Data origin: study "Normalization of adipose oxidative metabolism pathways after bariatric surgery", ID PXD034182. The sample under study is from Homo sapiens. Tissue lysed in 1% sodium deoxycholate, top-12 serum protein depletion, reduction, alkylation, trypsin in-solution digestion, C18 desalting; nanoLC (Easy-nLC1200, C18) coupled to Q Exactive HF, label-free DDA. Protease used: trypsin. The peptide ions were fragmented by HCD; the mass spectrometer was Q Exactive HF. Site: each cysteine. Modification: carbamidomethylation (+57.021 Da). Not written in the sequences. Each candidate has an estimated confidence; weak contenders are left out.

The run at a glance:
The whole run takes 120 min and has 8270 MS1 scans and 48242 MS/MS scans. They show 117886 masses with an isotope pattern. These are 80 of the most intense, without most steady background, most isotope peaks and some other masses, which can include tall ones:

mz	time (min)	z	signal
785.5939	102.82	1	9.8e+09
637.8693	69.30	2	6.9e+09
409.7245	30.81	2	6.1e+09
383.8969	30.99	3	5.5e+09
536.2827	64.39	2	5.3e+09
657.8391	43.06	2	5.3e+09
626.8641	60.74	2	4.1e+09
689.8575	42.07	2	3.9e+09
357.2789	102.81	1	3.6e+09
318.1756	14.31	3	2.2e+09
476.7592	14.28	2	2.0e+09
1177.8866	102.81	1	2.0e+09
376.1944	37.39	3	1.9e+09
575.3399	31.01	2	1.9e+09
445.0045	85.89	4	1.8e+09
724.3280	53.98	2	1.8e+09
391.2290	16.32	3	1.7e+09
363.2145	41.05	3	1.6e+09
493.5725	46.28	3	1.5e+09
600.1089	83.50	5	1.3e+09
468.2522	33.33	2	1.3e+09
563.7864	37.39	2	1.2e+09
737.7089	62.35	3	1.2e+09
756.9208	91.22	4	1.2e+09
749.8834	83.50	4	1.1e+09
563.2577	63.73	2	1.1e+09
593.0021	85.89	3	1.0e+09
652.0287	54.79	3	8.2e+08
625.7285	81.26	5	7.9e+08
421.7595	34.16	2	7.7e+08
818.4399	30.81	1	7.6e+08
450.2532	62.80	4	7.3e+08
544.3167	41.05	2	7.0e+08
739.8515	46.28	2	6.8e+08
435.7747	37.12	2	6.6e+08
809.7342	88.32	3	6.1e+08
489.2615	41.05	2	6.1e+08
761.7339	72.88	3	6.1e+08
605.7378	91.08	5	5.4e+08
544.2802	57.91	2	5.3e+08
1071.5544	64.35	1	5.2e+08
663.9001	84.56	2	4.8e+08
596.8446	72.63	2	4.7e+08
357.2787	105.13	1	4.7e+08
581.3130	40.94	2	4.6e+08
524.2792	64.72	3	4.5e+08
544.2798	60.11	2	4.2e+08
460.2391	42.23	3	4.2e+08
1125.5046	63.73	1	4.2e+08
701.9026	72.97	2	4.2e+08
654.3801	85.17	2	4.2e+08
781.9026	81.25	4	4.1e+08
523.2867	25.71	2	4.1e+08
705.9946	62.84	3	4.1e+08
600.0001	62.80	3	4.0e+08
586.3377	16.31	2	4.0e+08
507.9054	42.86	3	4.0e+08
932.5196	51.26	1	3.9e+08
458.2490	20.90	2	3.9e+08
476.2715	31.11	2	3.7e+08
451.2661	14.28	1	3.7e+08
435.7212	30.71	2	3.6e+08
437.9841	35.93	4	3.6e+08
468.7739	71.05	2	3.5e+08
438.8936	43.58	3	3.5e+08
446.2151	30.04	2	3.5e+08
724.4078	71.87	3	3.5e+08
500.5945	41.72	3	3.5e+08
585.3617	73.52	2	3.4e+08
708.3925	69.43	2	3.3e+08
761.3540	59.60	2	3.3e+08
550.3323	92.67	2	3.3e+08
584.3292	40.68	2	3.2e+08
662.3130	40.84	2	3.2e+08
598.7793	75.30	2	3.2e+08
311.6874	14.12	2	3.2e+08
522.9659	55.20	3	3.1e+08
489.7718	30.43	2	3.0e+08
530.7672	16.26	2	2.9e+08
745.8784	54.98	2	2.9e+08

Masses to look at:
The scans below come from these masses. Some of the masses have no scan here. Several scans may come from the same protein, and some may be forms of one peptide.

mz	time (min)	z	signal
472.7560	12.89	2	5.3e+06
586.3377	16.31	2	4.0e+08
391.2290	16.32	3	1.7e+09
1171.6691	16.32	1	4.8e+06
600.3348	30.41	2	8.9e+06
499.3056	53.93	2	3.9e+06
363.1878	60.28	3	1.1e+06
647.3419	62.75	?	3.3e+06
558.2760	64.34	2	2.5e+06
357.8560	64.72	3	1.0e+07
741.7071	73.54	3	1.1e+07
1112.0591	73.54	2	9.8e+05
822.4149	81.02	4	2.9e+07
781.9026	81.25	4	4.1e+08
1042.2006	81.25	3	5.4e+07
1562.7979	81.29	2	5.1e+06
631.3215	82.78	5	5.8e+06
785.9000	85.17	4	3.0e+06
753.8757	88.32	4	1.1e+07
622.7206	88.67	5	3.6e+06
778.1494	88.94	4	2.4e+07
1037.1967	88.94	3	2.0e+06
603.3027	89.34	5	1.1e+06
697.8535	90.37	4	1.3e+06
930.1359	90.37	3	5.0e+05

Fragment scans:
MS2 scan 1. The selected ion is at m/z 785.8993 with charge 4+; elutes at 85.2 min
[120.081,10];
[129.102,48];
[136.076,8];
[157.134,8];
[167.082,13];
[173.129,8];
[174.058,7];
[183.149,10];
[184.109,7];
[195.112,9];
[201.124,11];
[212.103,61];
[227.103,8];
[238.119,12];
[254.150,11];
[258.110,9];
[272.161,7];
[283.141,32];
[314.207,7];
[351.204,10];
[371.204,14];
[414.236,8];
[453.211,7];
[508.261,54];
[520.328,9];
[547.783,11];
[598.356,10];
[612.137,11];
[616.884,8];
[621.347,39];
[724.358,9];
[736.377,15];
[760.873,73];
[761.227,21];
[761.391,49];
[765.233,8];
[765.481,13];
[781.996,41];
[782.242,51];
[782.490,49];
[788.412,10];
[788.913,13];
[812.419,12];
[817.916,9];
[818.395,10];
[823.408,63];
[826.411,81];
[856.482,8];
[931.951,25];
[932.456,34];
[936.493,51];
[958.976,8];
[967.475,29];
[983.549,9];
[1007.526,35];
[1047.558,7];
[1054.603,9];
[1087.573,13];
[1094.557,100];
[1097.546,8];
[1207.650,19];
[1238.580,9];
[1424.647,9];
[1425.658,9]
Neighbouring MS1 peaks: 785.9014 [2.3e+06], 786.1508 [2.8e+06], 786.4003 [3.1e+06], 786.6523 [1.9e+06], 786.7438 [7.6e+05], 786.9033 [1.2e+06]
Ions assigned: 371.204: y3; 508.261: y4; 621.347: y5; 736.377: y6; 823.408: y7; 936.493: y8; 1007.526: y9; 1094.557: y10; 547.783: y10 2+; 1207.650: y11; 414.236: b4; 598.356: b6; 983.549: b10; 1054.603: b11; 826.411: b16 2+; 931.951: b18 2+; 967.475: b19 2+; 129.102: y1-H2O; 283.141: y2-NH3; 958.976: b19-NH3 2+; 173.129: LS-CO internal; 184.109: PN-CO internal; 201.124: LS internal; 212.103: PN internal; 254.150: ALS-H2O internal; 258.110: ADA internal; 272.161: ALS internal; 453.211: SDLH internal; 932.456: b18 2+ 13C
First choice: KVADALTNAVAHVDDMPNALSALSDLHAH(ox)K
Confidence: favoured, 70%
Source protein: Hemoglobin subunit alpha (HBA1, P69905) (or a close relative), if the peptide is right

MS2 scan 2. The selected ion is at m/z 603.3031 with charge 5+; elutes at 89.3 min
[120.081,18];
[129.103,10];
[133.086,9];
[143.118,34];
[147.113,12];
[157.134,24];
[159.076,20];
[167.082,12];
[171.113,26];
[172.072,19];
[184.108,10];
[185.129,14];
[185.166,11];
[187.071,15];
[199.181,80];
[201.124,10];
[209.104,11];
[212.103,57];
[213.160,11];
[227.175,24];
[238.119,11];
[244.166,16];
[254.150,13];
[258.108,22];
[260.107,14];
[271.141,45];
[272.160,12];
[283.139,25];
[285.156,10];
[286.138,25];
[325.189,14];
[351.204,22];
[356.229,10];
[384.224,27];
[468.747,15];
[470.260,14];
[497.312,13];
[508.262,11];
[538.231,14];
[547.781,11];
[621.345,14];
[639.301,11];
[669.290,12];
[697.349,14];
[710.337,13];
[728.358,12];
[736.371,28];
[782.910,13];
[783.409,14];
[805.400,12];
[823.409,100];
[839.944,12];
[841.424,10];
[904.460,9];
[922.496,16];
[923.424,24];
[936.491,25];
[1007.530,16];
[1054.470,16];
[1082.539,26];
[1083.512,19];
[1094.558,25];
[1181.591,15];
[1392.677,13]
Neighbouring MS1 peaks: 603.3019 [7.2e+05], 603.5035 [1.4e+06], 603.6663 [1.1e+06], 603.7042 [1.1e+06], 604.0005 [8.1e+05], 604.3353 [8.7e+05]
Ions assigned: 147.113: y1; 508.262: y4; 621.345: y5; 736.371: y6; 823.409: y7; 936.491: y8; 468.747: y8 2+; 1007.530: y9; 1094.558: y10; 547.781: y10 2+; 171.113: b2; 286.138: b3; 470.260: b5; 1392.677: b14; 129.103: y1-H2O; 283.139: y2-NH3; 805.400: y7-H2O; 143.118: a2; 254.150: ALS-H2O internal; 258.108: ADA internal; 272.160: ALS internal; 285.156: NAV internal
First choice: VADALTNAVAHVDDMPNALSALSDLHAH(ox)K
Confidence: outside chance, 20%
Not ruled out: VADALTNAVAHVDDMPNALSALSDLH(ox)AHK (outside chance, 20%)
Positional isomers that this scan does not fully resolve.
Source protein: Hemoglobin subunit alpha (HBA1, P69905) (or a close relative), if the peptide is right

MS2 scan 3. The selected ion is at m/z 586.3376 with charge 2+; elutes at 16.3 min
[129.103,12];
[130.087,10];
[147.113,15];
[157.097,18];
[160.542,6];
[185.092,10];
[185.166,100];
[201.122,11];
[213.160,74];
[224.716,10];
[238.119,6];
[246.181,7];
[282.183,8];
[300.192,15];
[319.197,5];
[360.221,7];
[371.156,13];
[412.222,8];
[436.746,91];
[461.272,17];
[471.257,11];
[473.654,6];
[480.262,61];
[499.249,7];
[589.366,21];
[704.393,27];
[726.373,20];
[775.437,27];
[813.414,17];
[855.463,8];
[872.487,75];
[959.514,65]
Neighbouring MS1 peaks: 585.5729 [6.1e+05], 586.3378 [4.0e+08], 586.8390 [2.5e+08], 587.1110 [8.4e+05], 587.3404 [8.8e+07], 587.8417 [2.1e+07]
Ions assigned: 147.113: y1; 246.181: y2; 360.221: y3; 461.272: y4; 589.366: y5; 704.393: y6; 775.437: y7; 872.487: y8; 436.746: y8 2+; 959.514: y9; 480.262: y9 2+; 213.160: b2; 300.192: b3; 129.103: y1-H2O; 130.087: y1-NH3; 855.463: y8-NH3; 471.257: y9-H2O 2+; 282.183: b3-H2O; 185.166: a2; 157.097: SP-CO internal; 185.092: SP internal; 201.122: LS internal; 371.156: SPAD internal; 412.222: PADK internal
First choice: VLSPADKTNVK
Confidence: secure, 99%
Source protein: Hemoglobin subunit alpha (HBA1, P69905) (or a close relative)

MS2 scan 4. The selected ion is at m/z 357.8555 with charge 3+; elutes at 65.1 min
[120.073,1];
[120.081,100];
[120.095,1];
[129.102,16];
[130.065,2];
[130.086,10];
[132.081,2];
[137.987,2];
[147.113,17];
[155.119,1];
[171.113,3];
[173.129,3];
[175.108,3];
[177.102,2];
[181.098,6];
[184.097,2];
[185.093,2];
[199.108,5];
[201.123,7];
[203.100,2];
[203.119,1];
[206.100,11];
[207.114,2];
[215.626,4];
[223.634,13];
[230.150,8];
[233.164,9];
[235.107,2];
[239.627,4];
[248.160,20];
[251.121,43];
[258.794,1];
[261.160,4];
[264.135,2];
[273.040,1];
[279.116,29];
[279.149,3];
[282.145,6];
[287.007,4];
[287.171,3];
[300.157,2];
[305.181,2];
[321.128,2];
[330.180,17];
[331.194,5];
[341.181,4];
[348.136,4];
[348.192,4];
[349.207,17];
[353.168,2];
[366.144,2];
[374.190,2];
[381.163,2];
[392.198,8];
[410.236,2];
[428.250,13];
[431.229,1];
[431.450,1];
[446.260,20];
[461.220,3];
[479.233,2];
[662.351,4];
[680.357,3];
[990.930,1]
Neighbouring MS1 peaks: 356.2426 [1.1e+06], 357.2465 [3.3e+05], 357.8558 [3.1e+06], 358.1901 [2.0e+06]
Ions assigned: 147.113: y1; 248.160: y2; 349.207: y3; 175.108: y3 2+; 446.260: y4; 223.634: y4 2+; 680.357: y6; 279.116: b2; 392.198: b3; 479.233: b4; 129.102: y1-H2O; 130.086: y1-NH3; 230.150: y2-H2O; 331.194: y3-H2O; 428.250: y4-H2O; 662.351: y6-H2O; 374.190: b3-H2O; 461.220: b4-H2O; 251.121: a2; 171.113: PT-CO internal; 173.129: LS-CO internal; 181.098: PT-H2O internal; 199.108: PT internal; 201.123: LS internal; 207.114: SF-CO internal; 233.164: FL-CO internal; 235.107: SF internal; 261.160: FL internal; 282.145: PTT-H2O internal; 300.157: PTT internal; 330.180: FLS-H2O internal; 348.192: FLS internal; 120.081: imm(F)
First choice: MFLSFPTTK
Confidence: secure, 99%
Source protein: Hemoglobin subunit alpha (HBA1, P69905) (or a close relative)

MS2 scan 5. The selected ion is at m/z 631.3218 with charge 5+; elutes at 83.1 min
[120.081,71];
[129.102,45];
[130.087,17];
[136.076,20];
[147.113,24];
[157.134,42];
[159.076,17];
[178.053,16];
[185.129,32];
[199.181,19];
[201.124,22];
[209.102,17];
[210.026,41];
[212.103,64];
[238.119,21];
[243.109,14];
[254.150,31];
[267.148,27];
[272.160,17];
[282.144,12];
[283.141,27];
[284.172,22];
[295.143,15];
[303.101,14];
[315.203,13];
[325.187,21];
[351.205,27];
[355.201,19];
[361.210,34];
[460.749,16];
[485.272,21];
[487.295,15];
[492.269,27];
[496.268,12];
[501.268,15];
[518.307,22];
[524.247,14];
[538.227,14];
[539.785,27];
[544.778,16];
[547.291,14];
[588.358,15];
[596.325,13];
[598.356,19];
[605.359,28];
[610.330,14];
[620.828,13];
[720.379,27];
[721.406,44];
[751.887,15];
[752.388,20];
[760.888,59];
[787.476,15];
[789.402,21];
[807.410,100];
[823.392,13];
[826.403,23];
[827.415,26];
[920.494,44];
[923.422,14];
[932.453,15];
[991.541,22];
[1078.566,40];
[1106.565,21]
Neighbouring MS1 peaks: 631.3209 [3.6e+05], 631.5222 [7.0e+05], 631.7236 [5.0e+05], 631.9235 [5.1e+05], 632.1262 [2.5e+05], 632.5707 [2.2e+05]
Ions assigned: 147.113: y1; 284.172: y2; 492.269: y4; 605.359: y5; 720.379: y6; 807.410: y7; 920.494: y8; 460.749: y8 2+; 991.541: y9; 496.268: y9 2+; 1106.565: y10; 610.330: y11 2+; 501.268: y14 3+; 485.272: b5; 598.356: b6; 596.325: b12 2+; 760.888: b15 2+; 826.403: b16 2+; 129.102: y1-H2O; 130.087: y1-NH3; 267.148: y2-NH3; 789.402: y7-H2O; 544.778: y10-H2O 2+; 923.422: y17-NH3 2+; 751.887: b15-H2O 2+; 752.388: b15-NH3 2+; 254.150: ALS-H2O internal; 272.160: ALS internal; 283.141: PNA internal
First choice: KVADALTNAVAHVDDMPNALS(fo)ALSDLHAHK
Confidence: outside chance, 30%
Not ruled out: KVADALT(fo)NAVAHVDDMPNALSALSDLHAHK (outside chance, 10%)
Positional isomers that this scan does not fully resolve.
Source protein: Hemoglobin subunit alpha (HBA1, P69905) (or a close relative), if the peptide is right

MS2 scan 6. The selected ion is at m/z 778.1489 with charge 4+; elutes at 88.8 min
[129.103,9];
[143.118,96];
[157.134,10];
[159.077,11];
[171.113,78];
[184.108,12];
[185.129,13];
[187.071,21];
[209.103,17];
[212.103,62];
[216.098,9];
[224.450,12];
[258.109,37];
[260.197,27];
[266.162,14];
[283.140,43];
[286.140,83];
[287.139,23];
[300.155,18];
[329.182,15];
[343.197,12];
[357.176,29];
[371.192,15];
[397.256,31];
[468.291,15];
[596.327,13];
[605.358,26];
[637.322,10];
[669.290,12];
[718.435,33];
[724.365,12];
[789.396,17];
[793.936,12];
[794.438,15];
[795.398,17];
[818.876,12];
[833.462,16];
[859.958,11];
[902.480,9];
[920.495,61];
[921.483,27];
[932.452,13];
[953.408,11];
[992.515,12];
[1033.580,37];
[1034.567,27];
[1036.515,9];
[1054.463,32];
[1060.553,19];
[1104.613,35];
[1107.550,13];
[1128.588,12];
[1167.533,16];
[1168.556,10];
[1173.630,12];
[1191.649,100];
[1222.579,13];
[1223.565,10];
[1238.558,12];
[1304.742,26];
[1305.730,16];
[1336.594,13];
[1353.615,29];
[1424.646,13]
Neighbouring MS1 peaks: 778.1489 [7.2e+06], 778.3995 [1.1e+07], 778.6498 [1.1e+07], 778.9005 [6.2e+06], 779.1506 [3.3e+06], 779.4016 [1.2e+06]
Ions assigned: 260.197: y2; 397.256: y3; 468.291: y4; 718.435: y6; 833.462: y7; 920.495: y8; 1033.580: y9; 1104.613: y10; 1191.649: y11; 596.327: y11 2+; 1304.742: y12; 793.936: y15 2+; 171.113: b2; 286.140: b3; 357.176: b4; 902.480: y8-H2O; 1173.630: y11-H2O; 143.118: a2; 329.182: a4; 157.134: AL-CO internal; 159.077: SA internal; 184.108: PN-CO internal; 185.129: AL internal; 187.071: AD internal; 209.103: AH internal; 212.103: PN internal; 216.098: TN internal; 258.109: ADA internal; 266.162: HK internal; 283.140: PNA internal; 300.155: DAL internal; 343.197: ALSA internal; 371.192: ADAL internal; 794.438: y15 2+ 13C
First choice: VADALTNAVAHVDDMPNALSALSDLHAHKL
Confidence: secure, 99%
Source protein: Hemoglobin subunit alpha (HBA1, P69905) (or a close relative)

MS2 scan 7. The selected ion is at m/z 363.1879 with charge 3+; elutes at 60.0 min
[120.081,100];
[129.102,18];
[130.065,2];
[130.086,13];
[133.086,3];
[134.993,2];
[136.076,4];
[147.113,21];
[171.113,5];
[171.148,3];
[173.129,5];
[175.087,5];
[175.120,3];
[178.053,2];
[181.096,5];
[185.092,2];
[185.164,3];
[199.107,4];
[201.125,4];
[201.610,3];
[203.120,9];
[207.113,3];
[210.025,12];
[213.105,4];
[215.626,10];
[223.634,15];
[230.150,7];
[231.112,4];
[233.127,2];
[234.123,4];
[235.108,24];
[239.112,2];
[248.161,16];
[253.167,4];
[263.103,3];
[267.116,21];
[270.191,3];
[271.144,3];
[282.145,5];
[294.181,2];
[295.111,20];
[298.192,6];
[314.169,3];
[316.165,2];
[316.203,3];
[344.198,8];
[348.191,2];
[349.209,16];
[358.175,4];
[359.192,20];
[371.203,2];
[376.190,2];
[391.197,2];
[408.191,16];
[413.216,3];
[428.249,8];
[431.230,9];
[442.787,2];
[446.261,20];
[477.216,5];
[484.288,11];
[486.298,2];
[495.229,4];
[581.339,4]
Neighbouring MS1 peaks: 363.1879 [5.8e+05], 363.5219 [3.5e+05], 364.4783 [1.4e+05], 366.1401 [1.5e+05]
Against scan 4, the neutral mass is about 16.00 Da heavier. The peaks in common include scan 4's y1, y2, y3, y4 and y4 2+. Moved by the same mass: that scan's b2 to 295.111, b3 to 408.191, b4 to 495.229.
Ions assigned: 147.113: y1; 248.161: y2; 349.209: y3; 446.261: y4; 223.634: y4 2+; 295.111: b2; 408.191: b3; 495.229: b4; 129.102: y1-H2O; 130.086: y1-NH3; 230.150: y2-H2O; 428.249: y4-H2O; 231.112: b2-CH4SO; 344.198: b3-CH4SO; 431.230: b4-CH4SO; 477.216: b4-H2O; 267.116: a2; 171.113: PT-CO internal; 173.129: LS-CO internal; 181.096: PT-H2O internal; 199.107: PT internal; 201.125: LS internal; 207.113: SF-CO internal; 235.108: SF internal; 348.191: FLS internal; 120.081: imm(F)
First choice: M(ox)FLSFPTTK
Confidence: secure, 99%
Source protein: Hemoglobin subunit alpha (HBA1, P69905) (or a close relative)

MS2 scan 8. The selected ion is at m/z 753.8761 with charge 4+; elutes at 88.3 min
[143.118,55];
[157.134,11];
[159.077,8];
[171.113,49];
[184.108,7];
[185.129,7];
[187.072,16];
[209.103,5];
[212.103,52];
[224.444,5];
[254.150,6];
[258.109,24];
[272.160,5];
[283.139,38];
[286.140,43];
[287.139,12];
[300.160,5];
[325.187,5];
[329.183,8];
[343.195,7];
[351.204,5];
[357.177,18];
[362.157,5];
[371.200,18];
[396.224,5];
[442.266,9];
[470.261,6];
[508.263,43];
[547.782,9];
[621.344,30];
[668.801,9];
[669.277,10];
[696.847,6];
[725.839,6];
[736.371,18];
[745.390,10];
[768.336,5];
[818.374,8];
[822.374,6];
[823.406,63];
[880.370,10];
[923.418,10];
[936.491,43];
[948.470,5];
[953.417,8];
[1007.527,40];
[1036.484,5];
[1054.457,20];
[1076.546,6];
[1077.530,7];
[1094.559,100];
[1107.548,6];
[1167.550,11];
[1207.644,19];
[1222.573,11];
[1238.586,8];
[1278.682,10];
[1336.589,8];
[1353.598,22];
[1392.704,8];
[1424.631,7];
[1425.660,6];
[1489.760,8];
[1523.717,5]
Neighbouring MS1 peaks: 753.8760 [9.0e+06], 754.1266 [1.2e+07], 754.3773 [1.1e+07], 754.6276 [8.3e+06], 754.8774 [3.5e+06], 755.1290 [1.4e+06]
Compared with scan 6, the neutral mass is about 97.09 Da lighter. Shared peaks include that scan's b2, b3 and b4. Moved by the same mass: scan 6's y4 to 371.200 (y3 here), y6 to 621.344 (y5 here), y7 to 736.371 (y6 here), y8 to 823.406 (y7 here), y9 to 936.491 (y8 here).
Ions assigned: 371.200: y3; 508.263: y4; 621.344: y5; 736.371: y6; 823.406: y7; 936.491: y8; 1007.527: y9; 1094.559: y10; 547.782: y10 2+; 1207.644: y11; 1278.682: y12; 745.390: y14 2+; 171.113: b2; 286.140: b3; 357.177: b4; 470.261: b5; 696.847: b14 2+; 1523.717: b15; 283.139: y2-NH3; 1076.546: y10-H2O; 1077.530: y10-NH3; 143.118: a2; 329.183: a4; 442.266: a5; 157.134: AL-CO internal; 159.077: SA internal; 184.108: PN-CO internal; 185.129: AL internal; 187.072: AD internal; 209.103: AH internal; 212.103: PN internal; 254.150: ALS-H2O internal; 258.109: ADA internal; 272.160: ALS internal; 343.195: ALSA internal; 362.157: HAH(ox) internal; 396.224: PNAL internal
First choice: VADALTNAVAHVDDMPNALSALSDLHAH(ox)K
Confidence: favoured, 70%
Source protein: Hemoglobin subunit alpha (HBA1, P69905) (or a close relative), if the peptide is right

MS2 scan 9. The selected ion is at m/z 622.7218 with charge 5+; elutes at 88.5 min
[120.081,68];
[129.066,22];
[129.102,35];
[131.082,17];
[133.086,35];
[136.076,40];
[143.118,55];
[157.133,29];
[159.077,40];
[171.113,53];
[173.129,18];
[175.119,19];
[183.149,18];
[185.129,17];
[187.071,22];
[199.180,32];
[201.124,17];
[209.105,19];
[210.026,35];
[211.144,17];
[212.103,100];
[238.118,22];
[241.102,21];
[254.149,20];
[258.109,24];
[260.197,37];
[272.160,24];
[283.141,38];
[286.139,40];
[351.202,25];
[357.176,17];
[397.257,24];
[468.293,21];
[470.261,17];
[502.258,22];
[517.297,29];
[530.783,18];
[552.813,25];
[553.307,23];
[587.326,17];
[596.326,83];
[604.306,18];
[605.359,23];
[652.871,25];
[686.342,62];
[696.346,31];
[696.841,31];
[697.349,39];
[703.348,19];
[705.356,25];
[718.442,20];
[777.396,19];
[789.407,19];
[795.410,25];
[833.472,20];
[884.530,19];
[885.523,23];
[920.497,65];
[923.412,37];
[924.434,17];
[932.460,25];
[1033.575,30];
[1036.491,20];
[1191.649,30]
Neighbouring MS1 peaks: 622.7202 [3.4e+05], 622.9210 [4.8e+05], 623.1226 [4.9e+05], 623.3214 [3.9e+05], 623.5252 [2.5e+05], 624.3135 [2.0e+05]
Same neutral mass as scan 6, in a different charge state and at about the same time. Recurring here: that scan's y3, y4, y6, y7, y8, y9, y11 and y11 2+.
Ions assigned: 260.197: y2; 397.257: y3; 468.293: y4; 605.359: y5; 718.442: y6; 833.472: y7; 920.497: y8; 1033.575: y9; 517.297: y9 2+; 552.813: y10 2+; 1191.649: y11; 596.326: y11 2+; 652.871: y12 2+; 171.113: b2; 286.139: b3; 357.176: b4; 470.261: b5; 696.841: b14 2+; 587.326: y11-H2O 2+; 143.118: a2; 254.149: ALS-H2O internal; 258.109: ADA internal; 272.160: ALS internal; 283.141: PNA internal; 697.349: b14 2+ 13C
First choice: VADALTNAVAHVDDMPNALSALSDLHAHKL
Confidence: secure, 99%
Source protein: Hemoglobin subunit alpha (HBA1, P69905) (or a close relative)

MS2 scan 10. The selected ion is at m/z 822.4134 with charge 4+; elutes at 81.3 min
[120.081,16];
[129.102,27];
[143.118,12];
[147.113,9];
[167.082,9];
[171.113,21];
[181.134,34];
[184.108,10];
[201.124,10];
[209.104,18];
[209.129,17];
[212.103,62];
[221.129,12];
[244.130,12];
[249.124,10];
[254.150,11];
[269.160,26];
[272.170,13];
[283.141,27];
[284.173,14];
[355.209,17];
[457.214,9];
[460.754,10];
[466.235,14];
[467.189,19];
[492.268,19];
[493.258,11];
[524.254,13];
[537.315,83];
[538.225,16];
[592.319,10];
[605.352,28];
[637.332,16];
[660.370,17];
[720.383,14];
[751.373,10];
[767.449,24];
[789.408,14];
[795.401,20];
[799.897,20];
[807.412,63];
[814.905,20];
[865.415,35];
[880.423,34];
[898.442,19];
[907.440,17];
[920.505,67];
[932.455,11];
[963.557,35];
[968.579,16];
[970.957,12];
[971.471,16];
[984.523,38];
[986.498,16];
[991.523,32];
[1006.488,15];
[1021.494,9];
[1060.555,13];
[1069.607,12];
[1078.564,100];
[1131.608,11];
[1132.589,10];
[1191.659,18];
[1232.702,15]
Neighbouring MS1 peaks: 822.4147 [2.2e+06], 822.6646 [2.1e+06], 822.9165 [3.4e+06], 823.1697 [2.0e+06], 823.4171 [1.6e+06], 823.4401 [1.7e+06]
Ions assigned: 147.113: y1; 284.173: y2; 355.209: y3; 492.268: y4; 605.352: y5; 720.383: y6; 807.412: y7; 920.505: y8; 460.754: y8 2+; 991.523: y9; 1078.564: y10; 1191.659: y11; 907.440: b16 2+; 932.455: b26 3+; 129.102: y1-H2O; 789.408: y7-H2O; 1060.555: y10-H2O; 898.442: b16-H2O 2+; 283.141: PNA internal; 467.189: HVDD internal
First choice: K(hex)VADALTNAVAHVDDMPNALSALSDLHAHK
Confidence: outside chance, 35%
Source protein: Hemoglobin subunit alpha (HBA1, P69905) (or a close relative), if the peptide is right

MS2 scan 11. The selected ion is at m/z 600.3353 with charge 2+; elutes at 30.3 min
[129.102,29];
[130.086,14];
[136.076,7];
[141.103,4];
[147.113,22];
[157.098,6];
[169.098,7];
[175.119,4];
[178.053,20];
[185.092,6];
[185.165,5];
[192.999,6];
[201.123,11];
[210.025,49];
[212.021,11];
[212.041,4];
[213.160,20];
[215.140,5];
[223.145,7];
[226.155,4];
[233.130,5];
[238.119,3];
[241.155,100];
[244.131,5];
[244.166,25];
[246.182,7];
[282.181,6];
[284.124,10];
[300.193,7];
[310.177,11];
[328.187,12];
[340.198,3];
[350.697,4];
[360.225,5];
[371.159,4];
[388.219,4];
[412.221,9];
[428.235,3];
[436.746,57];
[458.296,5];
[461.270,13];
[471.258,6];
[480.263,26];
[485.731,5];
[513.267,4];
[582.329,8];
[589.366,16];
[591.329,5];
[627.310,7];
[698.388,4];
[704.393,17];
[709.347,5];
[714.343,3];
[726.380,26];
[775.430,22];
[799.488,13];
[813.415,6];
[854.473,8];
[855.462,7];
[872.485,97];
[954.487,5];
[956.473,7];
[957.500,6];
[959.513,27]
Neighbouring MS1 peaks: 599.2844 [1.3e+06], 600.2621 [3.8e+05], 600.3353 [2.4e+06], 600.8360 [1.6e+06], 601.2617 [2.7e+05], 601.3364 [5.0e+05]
Against scan 3, this peptide measures about 28.00 Da heavier. Shared peaks include that scan's y4, y5, y6, y7, y8, y8 2+, y9 and y9 2+. Moved by the same mass: that scan's b2 to 241.155, b3 to 328.187.
Ions assigned: 147.113: y1; 246.182: y2; 360.225: y3; 461.270: y4; 589.366: y5; 704.393: y6; 775.430: y7; 388.219: y7 2+; 872.485: y8; 436.746: y8 2+; 959.513: y9; 480.263: y9 2+; 241.155: b2; 328.187: b3; 954.487: b9; 129.102: y1-H2O; 130.086: y1-NH3; 854.473: y8-H2O; 855.462: y8-NH3; 428.235: y8-NH3 2+; 471.258: y9-H2O 2+; 223.145: b2-H2O; 310.177: b3-H2O; 213.160: a2; 300.193: a3; 591.329: p-H2O 2+; 141.103: PA-CO internal; 157.098: SP-CO internal; 169.098: PA internal; 185.092: SP internal; 201.123: LS internal; 244.131: DK internal; 284.124: PAD internal; 371.159: SPAD internal; 412.221: PADK internal; 513.267: PADKT internal; 627.310: PADKTN internal
First choice: (fo)-VLSPADKTNVK
Confidence: probable, 85%
Source protein: Hemoglobin subunit alpha (HBA1, P69905) (or a close relative)

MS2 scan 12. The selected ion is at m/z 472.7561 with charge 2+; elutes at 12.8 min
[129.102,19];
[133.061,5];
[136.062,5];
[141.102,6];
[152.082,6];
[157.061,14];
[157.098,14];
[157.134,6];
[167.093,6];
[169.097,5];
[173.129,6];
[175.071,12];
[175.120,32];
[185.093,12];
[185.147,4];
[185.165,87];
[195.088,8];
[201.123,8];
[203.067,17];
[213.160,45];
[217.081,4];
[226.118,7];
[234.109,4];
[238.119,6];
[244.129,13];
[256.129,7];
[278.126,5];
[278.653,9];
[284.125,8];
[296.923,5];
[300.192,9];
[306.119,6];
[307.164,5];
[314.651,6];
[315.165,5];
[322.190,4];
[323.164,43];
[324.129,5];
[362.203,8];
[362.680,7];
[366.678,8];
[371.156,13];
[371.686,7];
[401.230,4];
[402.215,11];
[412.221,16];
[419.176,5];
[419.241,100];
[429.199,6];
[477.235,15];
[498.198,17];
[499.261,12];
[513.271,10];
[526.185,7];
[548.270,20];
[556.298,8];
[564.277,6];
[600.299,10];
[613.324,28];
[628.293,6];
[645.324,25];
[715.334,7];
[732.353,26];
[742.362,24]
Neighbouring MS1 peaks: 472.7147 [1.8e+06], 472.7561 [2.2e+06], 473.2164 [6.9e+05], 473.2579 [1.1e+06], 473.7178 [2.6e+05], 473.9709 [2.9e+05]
Relative to scan 3, this peptide measures about 227.16 Da lighter. The peaks in common include scan 3's b2 and b3. Shifted by that mass: that scan's y3 to 133.061 (y1 here), y4 to 234.109 (y2 here), y5 to 362.203 (y3 here), y6 to 477.235 (y4 here), y7 to 548.270 (y5 here).
Ions assigned: 133.061: y1; 234.109: y2; 362.203: y3; 477.235: y4; 548.270: y5; 645.324: y6; 323.164: y6 2+; 732.353: y7; 366.678: y7 2+; 213.160: b2; 300.192: b3; 217.081: y2-NH3; 628.293: y6-NH3; 314.651: y6-NH3 2+; 715.334: y7-NH3; 185.165: a2; 238.119: SPA-H2O internal; 256.129: SPA internal; 284.125: PAD internal; 315.165: ADK internal; 371.156: SPAD internal; 412.221: PADK internal; 513.271: PADKT internal
First choice: VLSPADKTN
Confidence: secure, 99%
Source protein: Hemoglobin subunit alpha (HBA1, P69905) (or a close relative)

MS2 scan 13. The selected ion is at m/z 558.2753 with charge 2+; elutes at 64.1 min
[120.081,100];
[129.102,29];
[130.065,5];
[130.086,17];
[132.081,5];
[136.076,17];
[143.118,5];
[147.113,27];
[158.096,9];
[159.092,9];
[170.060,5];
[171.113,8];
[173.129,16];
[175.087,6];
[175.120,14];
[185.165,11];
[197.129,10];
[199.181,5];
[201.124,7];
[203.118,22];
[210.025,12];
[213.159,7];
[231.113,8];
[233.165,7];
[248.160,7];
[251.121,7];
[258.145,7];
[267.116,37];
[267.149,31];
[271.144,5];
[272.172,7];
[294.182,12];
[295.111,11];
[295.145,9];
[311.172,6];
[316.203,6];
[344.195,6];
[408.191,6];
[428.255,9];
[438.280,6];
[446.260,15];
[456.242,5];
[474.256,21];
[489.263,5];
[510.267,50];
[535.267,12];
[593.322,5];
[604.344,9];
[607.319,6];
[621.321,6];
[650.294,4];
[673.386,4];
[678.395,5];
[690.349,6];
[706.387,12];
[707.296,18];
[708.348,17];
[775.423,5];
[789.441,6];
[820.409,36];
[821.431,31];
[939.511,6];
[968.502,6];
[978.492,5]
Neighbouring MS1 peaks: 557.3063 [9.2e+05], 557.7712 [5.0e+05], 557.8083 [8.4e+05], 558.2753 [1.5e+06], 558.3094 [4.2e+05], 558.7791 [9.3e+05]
Against scan 7, this peptide measures about 27.99 Da heavier. The peaks in common include that scan's b2, b3, y1 and y2. Moved by the same mass: scan 7's y4 to 474.256.
Ions assigned: 147.113: y1; 248.160: y2; 474.256: y4; 621.321: y5; 708.348: y6; 821.431: y7; 968.502: y8; 295.111: b2; 408.191: b3; 129.102: y1-H2O; 130.086: y1-NH3; 456.242: y4-H2O; 690.349: y6-H2O; 231.113: b2-CH4SO; 344.195: b3-CH4SO; 267.116: a2; 120.081: imm(F)
First choice: M(ox)FLSFPT(fo)TK
Confidence: uncertain, 60%
Not ruled out: M(ox)FLSFPTT(fo)K (outside chance, 15%); M(ox)FLS(fo)FPTTK (outside chance, 10%)
Positional isomers that this scan does not fully resolve.
Source protein: Hemoglobin subunit alpha (HBA1, P69905) (or a close relative)

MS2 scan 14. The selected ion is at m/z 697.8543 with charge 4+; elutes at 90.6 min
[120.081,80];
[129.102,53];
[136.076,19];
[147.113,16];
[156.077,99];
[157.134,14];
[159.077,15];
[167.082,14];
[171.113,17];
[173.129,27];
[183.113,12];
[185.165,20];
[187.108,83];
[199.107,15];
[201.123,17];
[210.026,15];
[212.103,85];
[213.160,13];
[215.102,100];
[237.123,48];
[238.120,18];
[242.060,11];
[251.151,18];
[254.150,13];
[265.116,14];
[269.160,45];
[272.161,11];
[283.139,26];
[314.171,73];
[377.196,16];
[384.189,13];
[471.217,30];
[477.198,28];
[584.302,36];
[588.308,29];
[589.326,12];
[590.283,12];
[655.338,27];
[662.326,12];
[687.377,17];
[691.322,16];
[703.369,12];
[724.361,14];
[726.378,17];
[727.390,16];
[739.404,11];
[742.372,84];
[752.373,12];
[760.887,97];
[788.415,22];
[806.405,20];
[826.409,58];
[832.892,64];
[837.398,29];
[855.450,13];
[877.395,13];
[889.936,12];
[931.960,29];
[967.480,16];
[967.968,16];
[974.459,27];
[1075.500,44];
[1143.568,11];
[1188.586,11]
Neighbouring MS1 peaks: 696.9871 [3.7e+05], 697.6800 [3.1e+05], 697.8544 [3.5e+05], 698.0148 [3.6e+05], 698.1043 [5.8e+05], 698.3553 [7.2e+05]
Ions assigned: 156.077: y1; 269.160: y2; 384.189: y3; 471.217: y4; 584.302: y5; 655.338: y6; 742.372: y7; 855.450: y8; 703.369: b14 2+; 760.887: b15 2+; 826.409: b16 2+; 931.960: b18 2+; 967.480: b19 2+; 251.151: y2-H2O; 724.361: y7-H2O; 1143.568: y22-H2O 2+; 199.107: b4-NH3 2+; 752.373: b15-NH3 2+; 254.150: ALS-H2O internal; 272.161: ALS internal; 283.139: PNA internal
First choice: KVADALTNAVAHVDDMPNALSALSDLH
Confidence: probable, 90%
Source protein: Hemoglobin subunit alpha (HBA1, P69905) (or a close relative)

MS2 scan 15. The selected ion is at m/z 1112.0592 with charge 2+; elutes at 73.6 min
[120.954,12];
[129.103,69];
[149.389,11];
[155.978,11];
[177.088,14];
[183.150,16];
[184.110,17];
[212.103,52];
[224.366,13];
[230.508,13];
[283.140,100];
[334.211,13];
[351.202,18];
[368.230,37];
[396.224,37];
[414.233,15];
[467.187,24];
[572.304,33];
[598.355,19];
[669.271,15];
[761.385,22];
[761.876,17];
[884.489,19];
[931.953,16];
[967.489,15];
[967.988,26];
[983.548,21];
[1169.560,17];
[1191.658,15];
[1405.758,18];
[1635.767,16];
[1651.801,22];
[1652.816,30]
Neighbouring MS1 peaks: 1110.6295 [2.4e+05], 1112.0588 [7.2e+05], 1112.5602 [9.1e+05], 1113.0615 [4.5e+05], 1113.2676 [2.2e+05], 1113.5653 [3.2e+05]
Compared with scan 14, the neutral mass is about 565.28 Da lighter. The peaks in common include scan 14's b18 2+ and b19 2+. Shifted by that mass: scan 14's y7 to 177.088 (y2 here).
Ions assigned: 177.088: y2; 572.304: y6; 414.233: b4; 598.355: b6; 884.489: b9; 983.548: b10; 1191.658: b12; 1405.758: b14; 1651.801: b16; 931.953: b18 2+; 967.489: b19 2+; 396.224: b4-H2O; 283.140: PNA internal; 467.187: HVDD internal; 967.988: b19 2+ 13C; 1652.816: b16 13C
First choice: KVADALTNAVAHVDDMPNALSA
Confidence: probable, 90%
Source protein: Hemoglobin subunit alpha (HBA1, P69905) (or a close relative)

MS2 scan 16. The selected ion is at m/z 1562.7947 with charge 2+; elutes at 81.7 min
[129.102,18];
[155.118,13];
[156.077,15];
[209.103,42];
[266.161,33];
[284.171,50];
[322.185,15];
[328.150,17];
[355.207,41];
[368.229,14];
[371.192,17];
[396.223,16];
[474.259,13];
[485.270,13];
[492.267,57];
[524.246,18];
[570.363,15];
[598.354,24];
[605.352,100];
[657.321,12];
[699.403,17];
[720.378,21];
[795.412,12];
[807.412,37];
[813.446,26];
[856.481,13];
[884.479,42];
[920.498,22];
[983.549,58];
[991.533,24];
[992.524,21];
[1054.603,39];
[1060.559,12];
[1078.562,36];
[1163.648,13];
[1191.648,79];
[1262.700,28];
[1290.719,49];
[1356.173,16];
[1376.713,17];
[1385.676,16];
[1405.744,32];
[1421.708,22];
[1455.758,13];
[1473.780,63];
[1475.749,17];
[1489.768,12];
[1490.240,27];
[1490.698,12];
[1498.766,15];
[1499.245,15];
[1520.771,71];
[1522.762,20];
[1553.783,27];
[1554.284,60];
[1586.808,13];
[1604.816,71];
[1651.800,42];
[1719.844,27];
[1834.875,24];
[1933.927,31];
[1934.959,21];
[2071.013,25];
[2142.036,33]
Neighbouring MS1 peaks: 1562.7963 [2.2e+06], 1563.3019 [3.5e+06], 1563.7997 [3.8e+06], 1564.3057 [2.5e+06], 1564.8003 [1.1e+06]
Compared with scan 14, this peptide measures about 336.19 Da heavier. Moved by the same mass: scan 14's y1 to 492.267 (y4 here), y2 to 605.352 (y5 here), y3 to 720.378 (y6 here), y4 to 807.412 (y7 here), y5 to 920.498 (y8 here).
Ions assigned: 284.171: y2; 355.207: y3; 492.267: y4; 605.352: y5; 720.378: y6; 807.412: y7; 920.498: y8; 991.533: y9; 1078.562: y10; 1262.700: y12; 1376.713: y13; 1473.780: y14; 1604.816: y15; 1719.844: y16; 1834.875: y17; 2071.013: y19; 2142.036: y20; 1356.173: y26 2+; 1498.766: y29 2+; 485.270: b5; 598.354: b6; 699.403: b7; 813.446: b8; 884.479: b9; 983.549: b10; 1054.603: b11; 1191.648: b12; 1290.719: b13; 1405.744: b14; 1520.771: b15; 1651.800: b16; 1933.927: b19; 1385.676: b27 2+; 129.102: y1-H2O; 266.161: y2-H2O; 474.259: y4-H2O; 1060.559: y10-H2O; 1455.758: y14-H2O; 1586.808: y15-H2O; 1490.240: y29-NH3 2+; 396.223: b4-H2O; 570.363: a6; 1163.648: a12; 1553.783: p-H2O 2+; 1554.284: p-NH3 2+; 209.103: AH internal; 322.185: LHA internal; 371.192: ADAL internal
First choice: KVADALTNAVAHVDDMPNALSALSDLHAHK
Confidence: secure, 99%
Source protein: Hemoglobin subunit alpha (HBA1, P69905) (or a close relative)

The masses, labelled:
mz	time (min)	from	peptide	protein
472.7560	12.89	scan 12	VLSPADKTN	HBA1 (or a close relative)
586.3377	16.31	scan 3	VLSPADKTNVK	HBA1 (or a close relative)
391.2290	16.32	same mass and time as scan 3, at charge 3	VLSPADKTNVK	HBA1 (or a close relative)
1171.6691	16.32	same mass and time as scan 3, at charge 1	VLSPADKTNVK	HBA1 (or a close relative)
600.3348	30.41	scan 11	(fo)-VLSPADKTNVK	HBA1 (or a close relative)
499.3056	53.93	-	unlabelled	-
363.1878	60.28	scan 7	M(ox)FLSFPTTK	HBA1 (or a close relative)
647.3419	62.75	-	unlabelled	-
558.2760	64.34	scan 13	M(ox)FLSFPT(fo)TK (site uncertain)	HBA1 (or a close relative)
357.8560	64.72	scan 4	MFLSFPTTK	HBA1 (or a close relative)
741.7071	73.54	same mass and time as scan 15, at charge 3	KVADALTNAVAHVDDMPNALSA	HBA1 (or a close relative)
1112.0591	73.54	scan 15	KVADALTNAVAHVDDMPNALSA	HBA1 (or a close relative)
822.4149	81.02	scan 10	K(hex)VADALTNAVAHVDDMPNALSALSDLHAHK (only a guess)	HBA1 (or a close relative), if the peptide is right
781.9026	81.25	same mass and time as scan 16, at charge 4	KVADALTNAVAHVDDMPNALSALSDLHAHK	HBA1 (or a close relative)
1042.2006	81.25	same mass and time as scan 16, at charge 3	KVADALTNAVAHVDDMPNALSALSDLHAHK	HBA1 (or a close relative)
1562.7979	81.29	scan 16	KVADALTNAVAHVDDMPNALSALSDLHAHK	HBA1 (or a close relative)
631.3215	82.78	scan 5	KVADALTNAVAHVDDMPNALS(fo)ALSDLHAHK (only a guess)	HBA1 (or a close relative), if the peptide is right
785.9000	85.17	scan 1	KVADALTNAVAHVDDMPNALSALSDLHAH(ox)K (uncertain)	HBA1 (or a close relative), if the peptide is right
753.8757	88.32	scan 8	VADALTNAVAHVDDMPNALSALSDLHAH(ox)K (uncertain)	HBA1 (or a close relative), if the peptide is right
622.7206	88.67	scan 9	VADALTNAVAHVDDMPNALSALSDLHAHKL	HBA1 (or a close relative)
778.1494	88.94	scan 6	VADALTNAVAHVDDMPNALSALSDLHAHKL	HBA1 (or a close relative)
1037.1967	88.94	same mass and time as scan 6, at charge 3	VADALTNAVAHVDDMPNALSALSDLHAHKL	HBA1 (or a close relative)
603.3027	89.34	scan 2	VADALTNAVAHVDDMPNALSALSDLHAH(ox)K (only a guess)	HBA1 (or a close relative), if the peptide is right
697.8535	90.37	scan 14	KVADALTNAVAHVDDMPNALSALSDLH	HBA1 (or a close relative)
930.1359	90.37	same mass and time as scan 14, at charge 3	KVADALTNAVAHVDDMPNALSALSDLH	HBA1 (or a close relative)

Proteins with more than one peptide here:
- Scans 3, 4, 6, 7, 9, 11, 12, 13, 14, 15 and 16: 7 peptides of Hemoglobin subunit alpha (HBA1, P69905). These scans cover residues 2-12, 33-41 and 62-92 of its 142 residues. Scans 1, 2, 5, 8 and 10 may belong here too.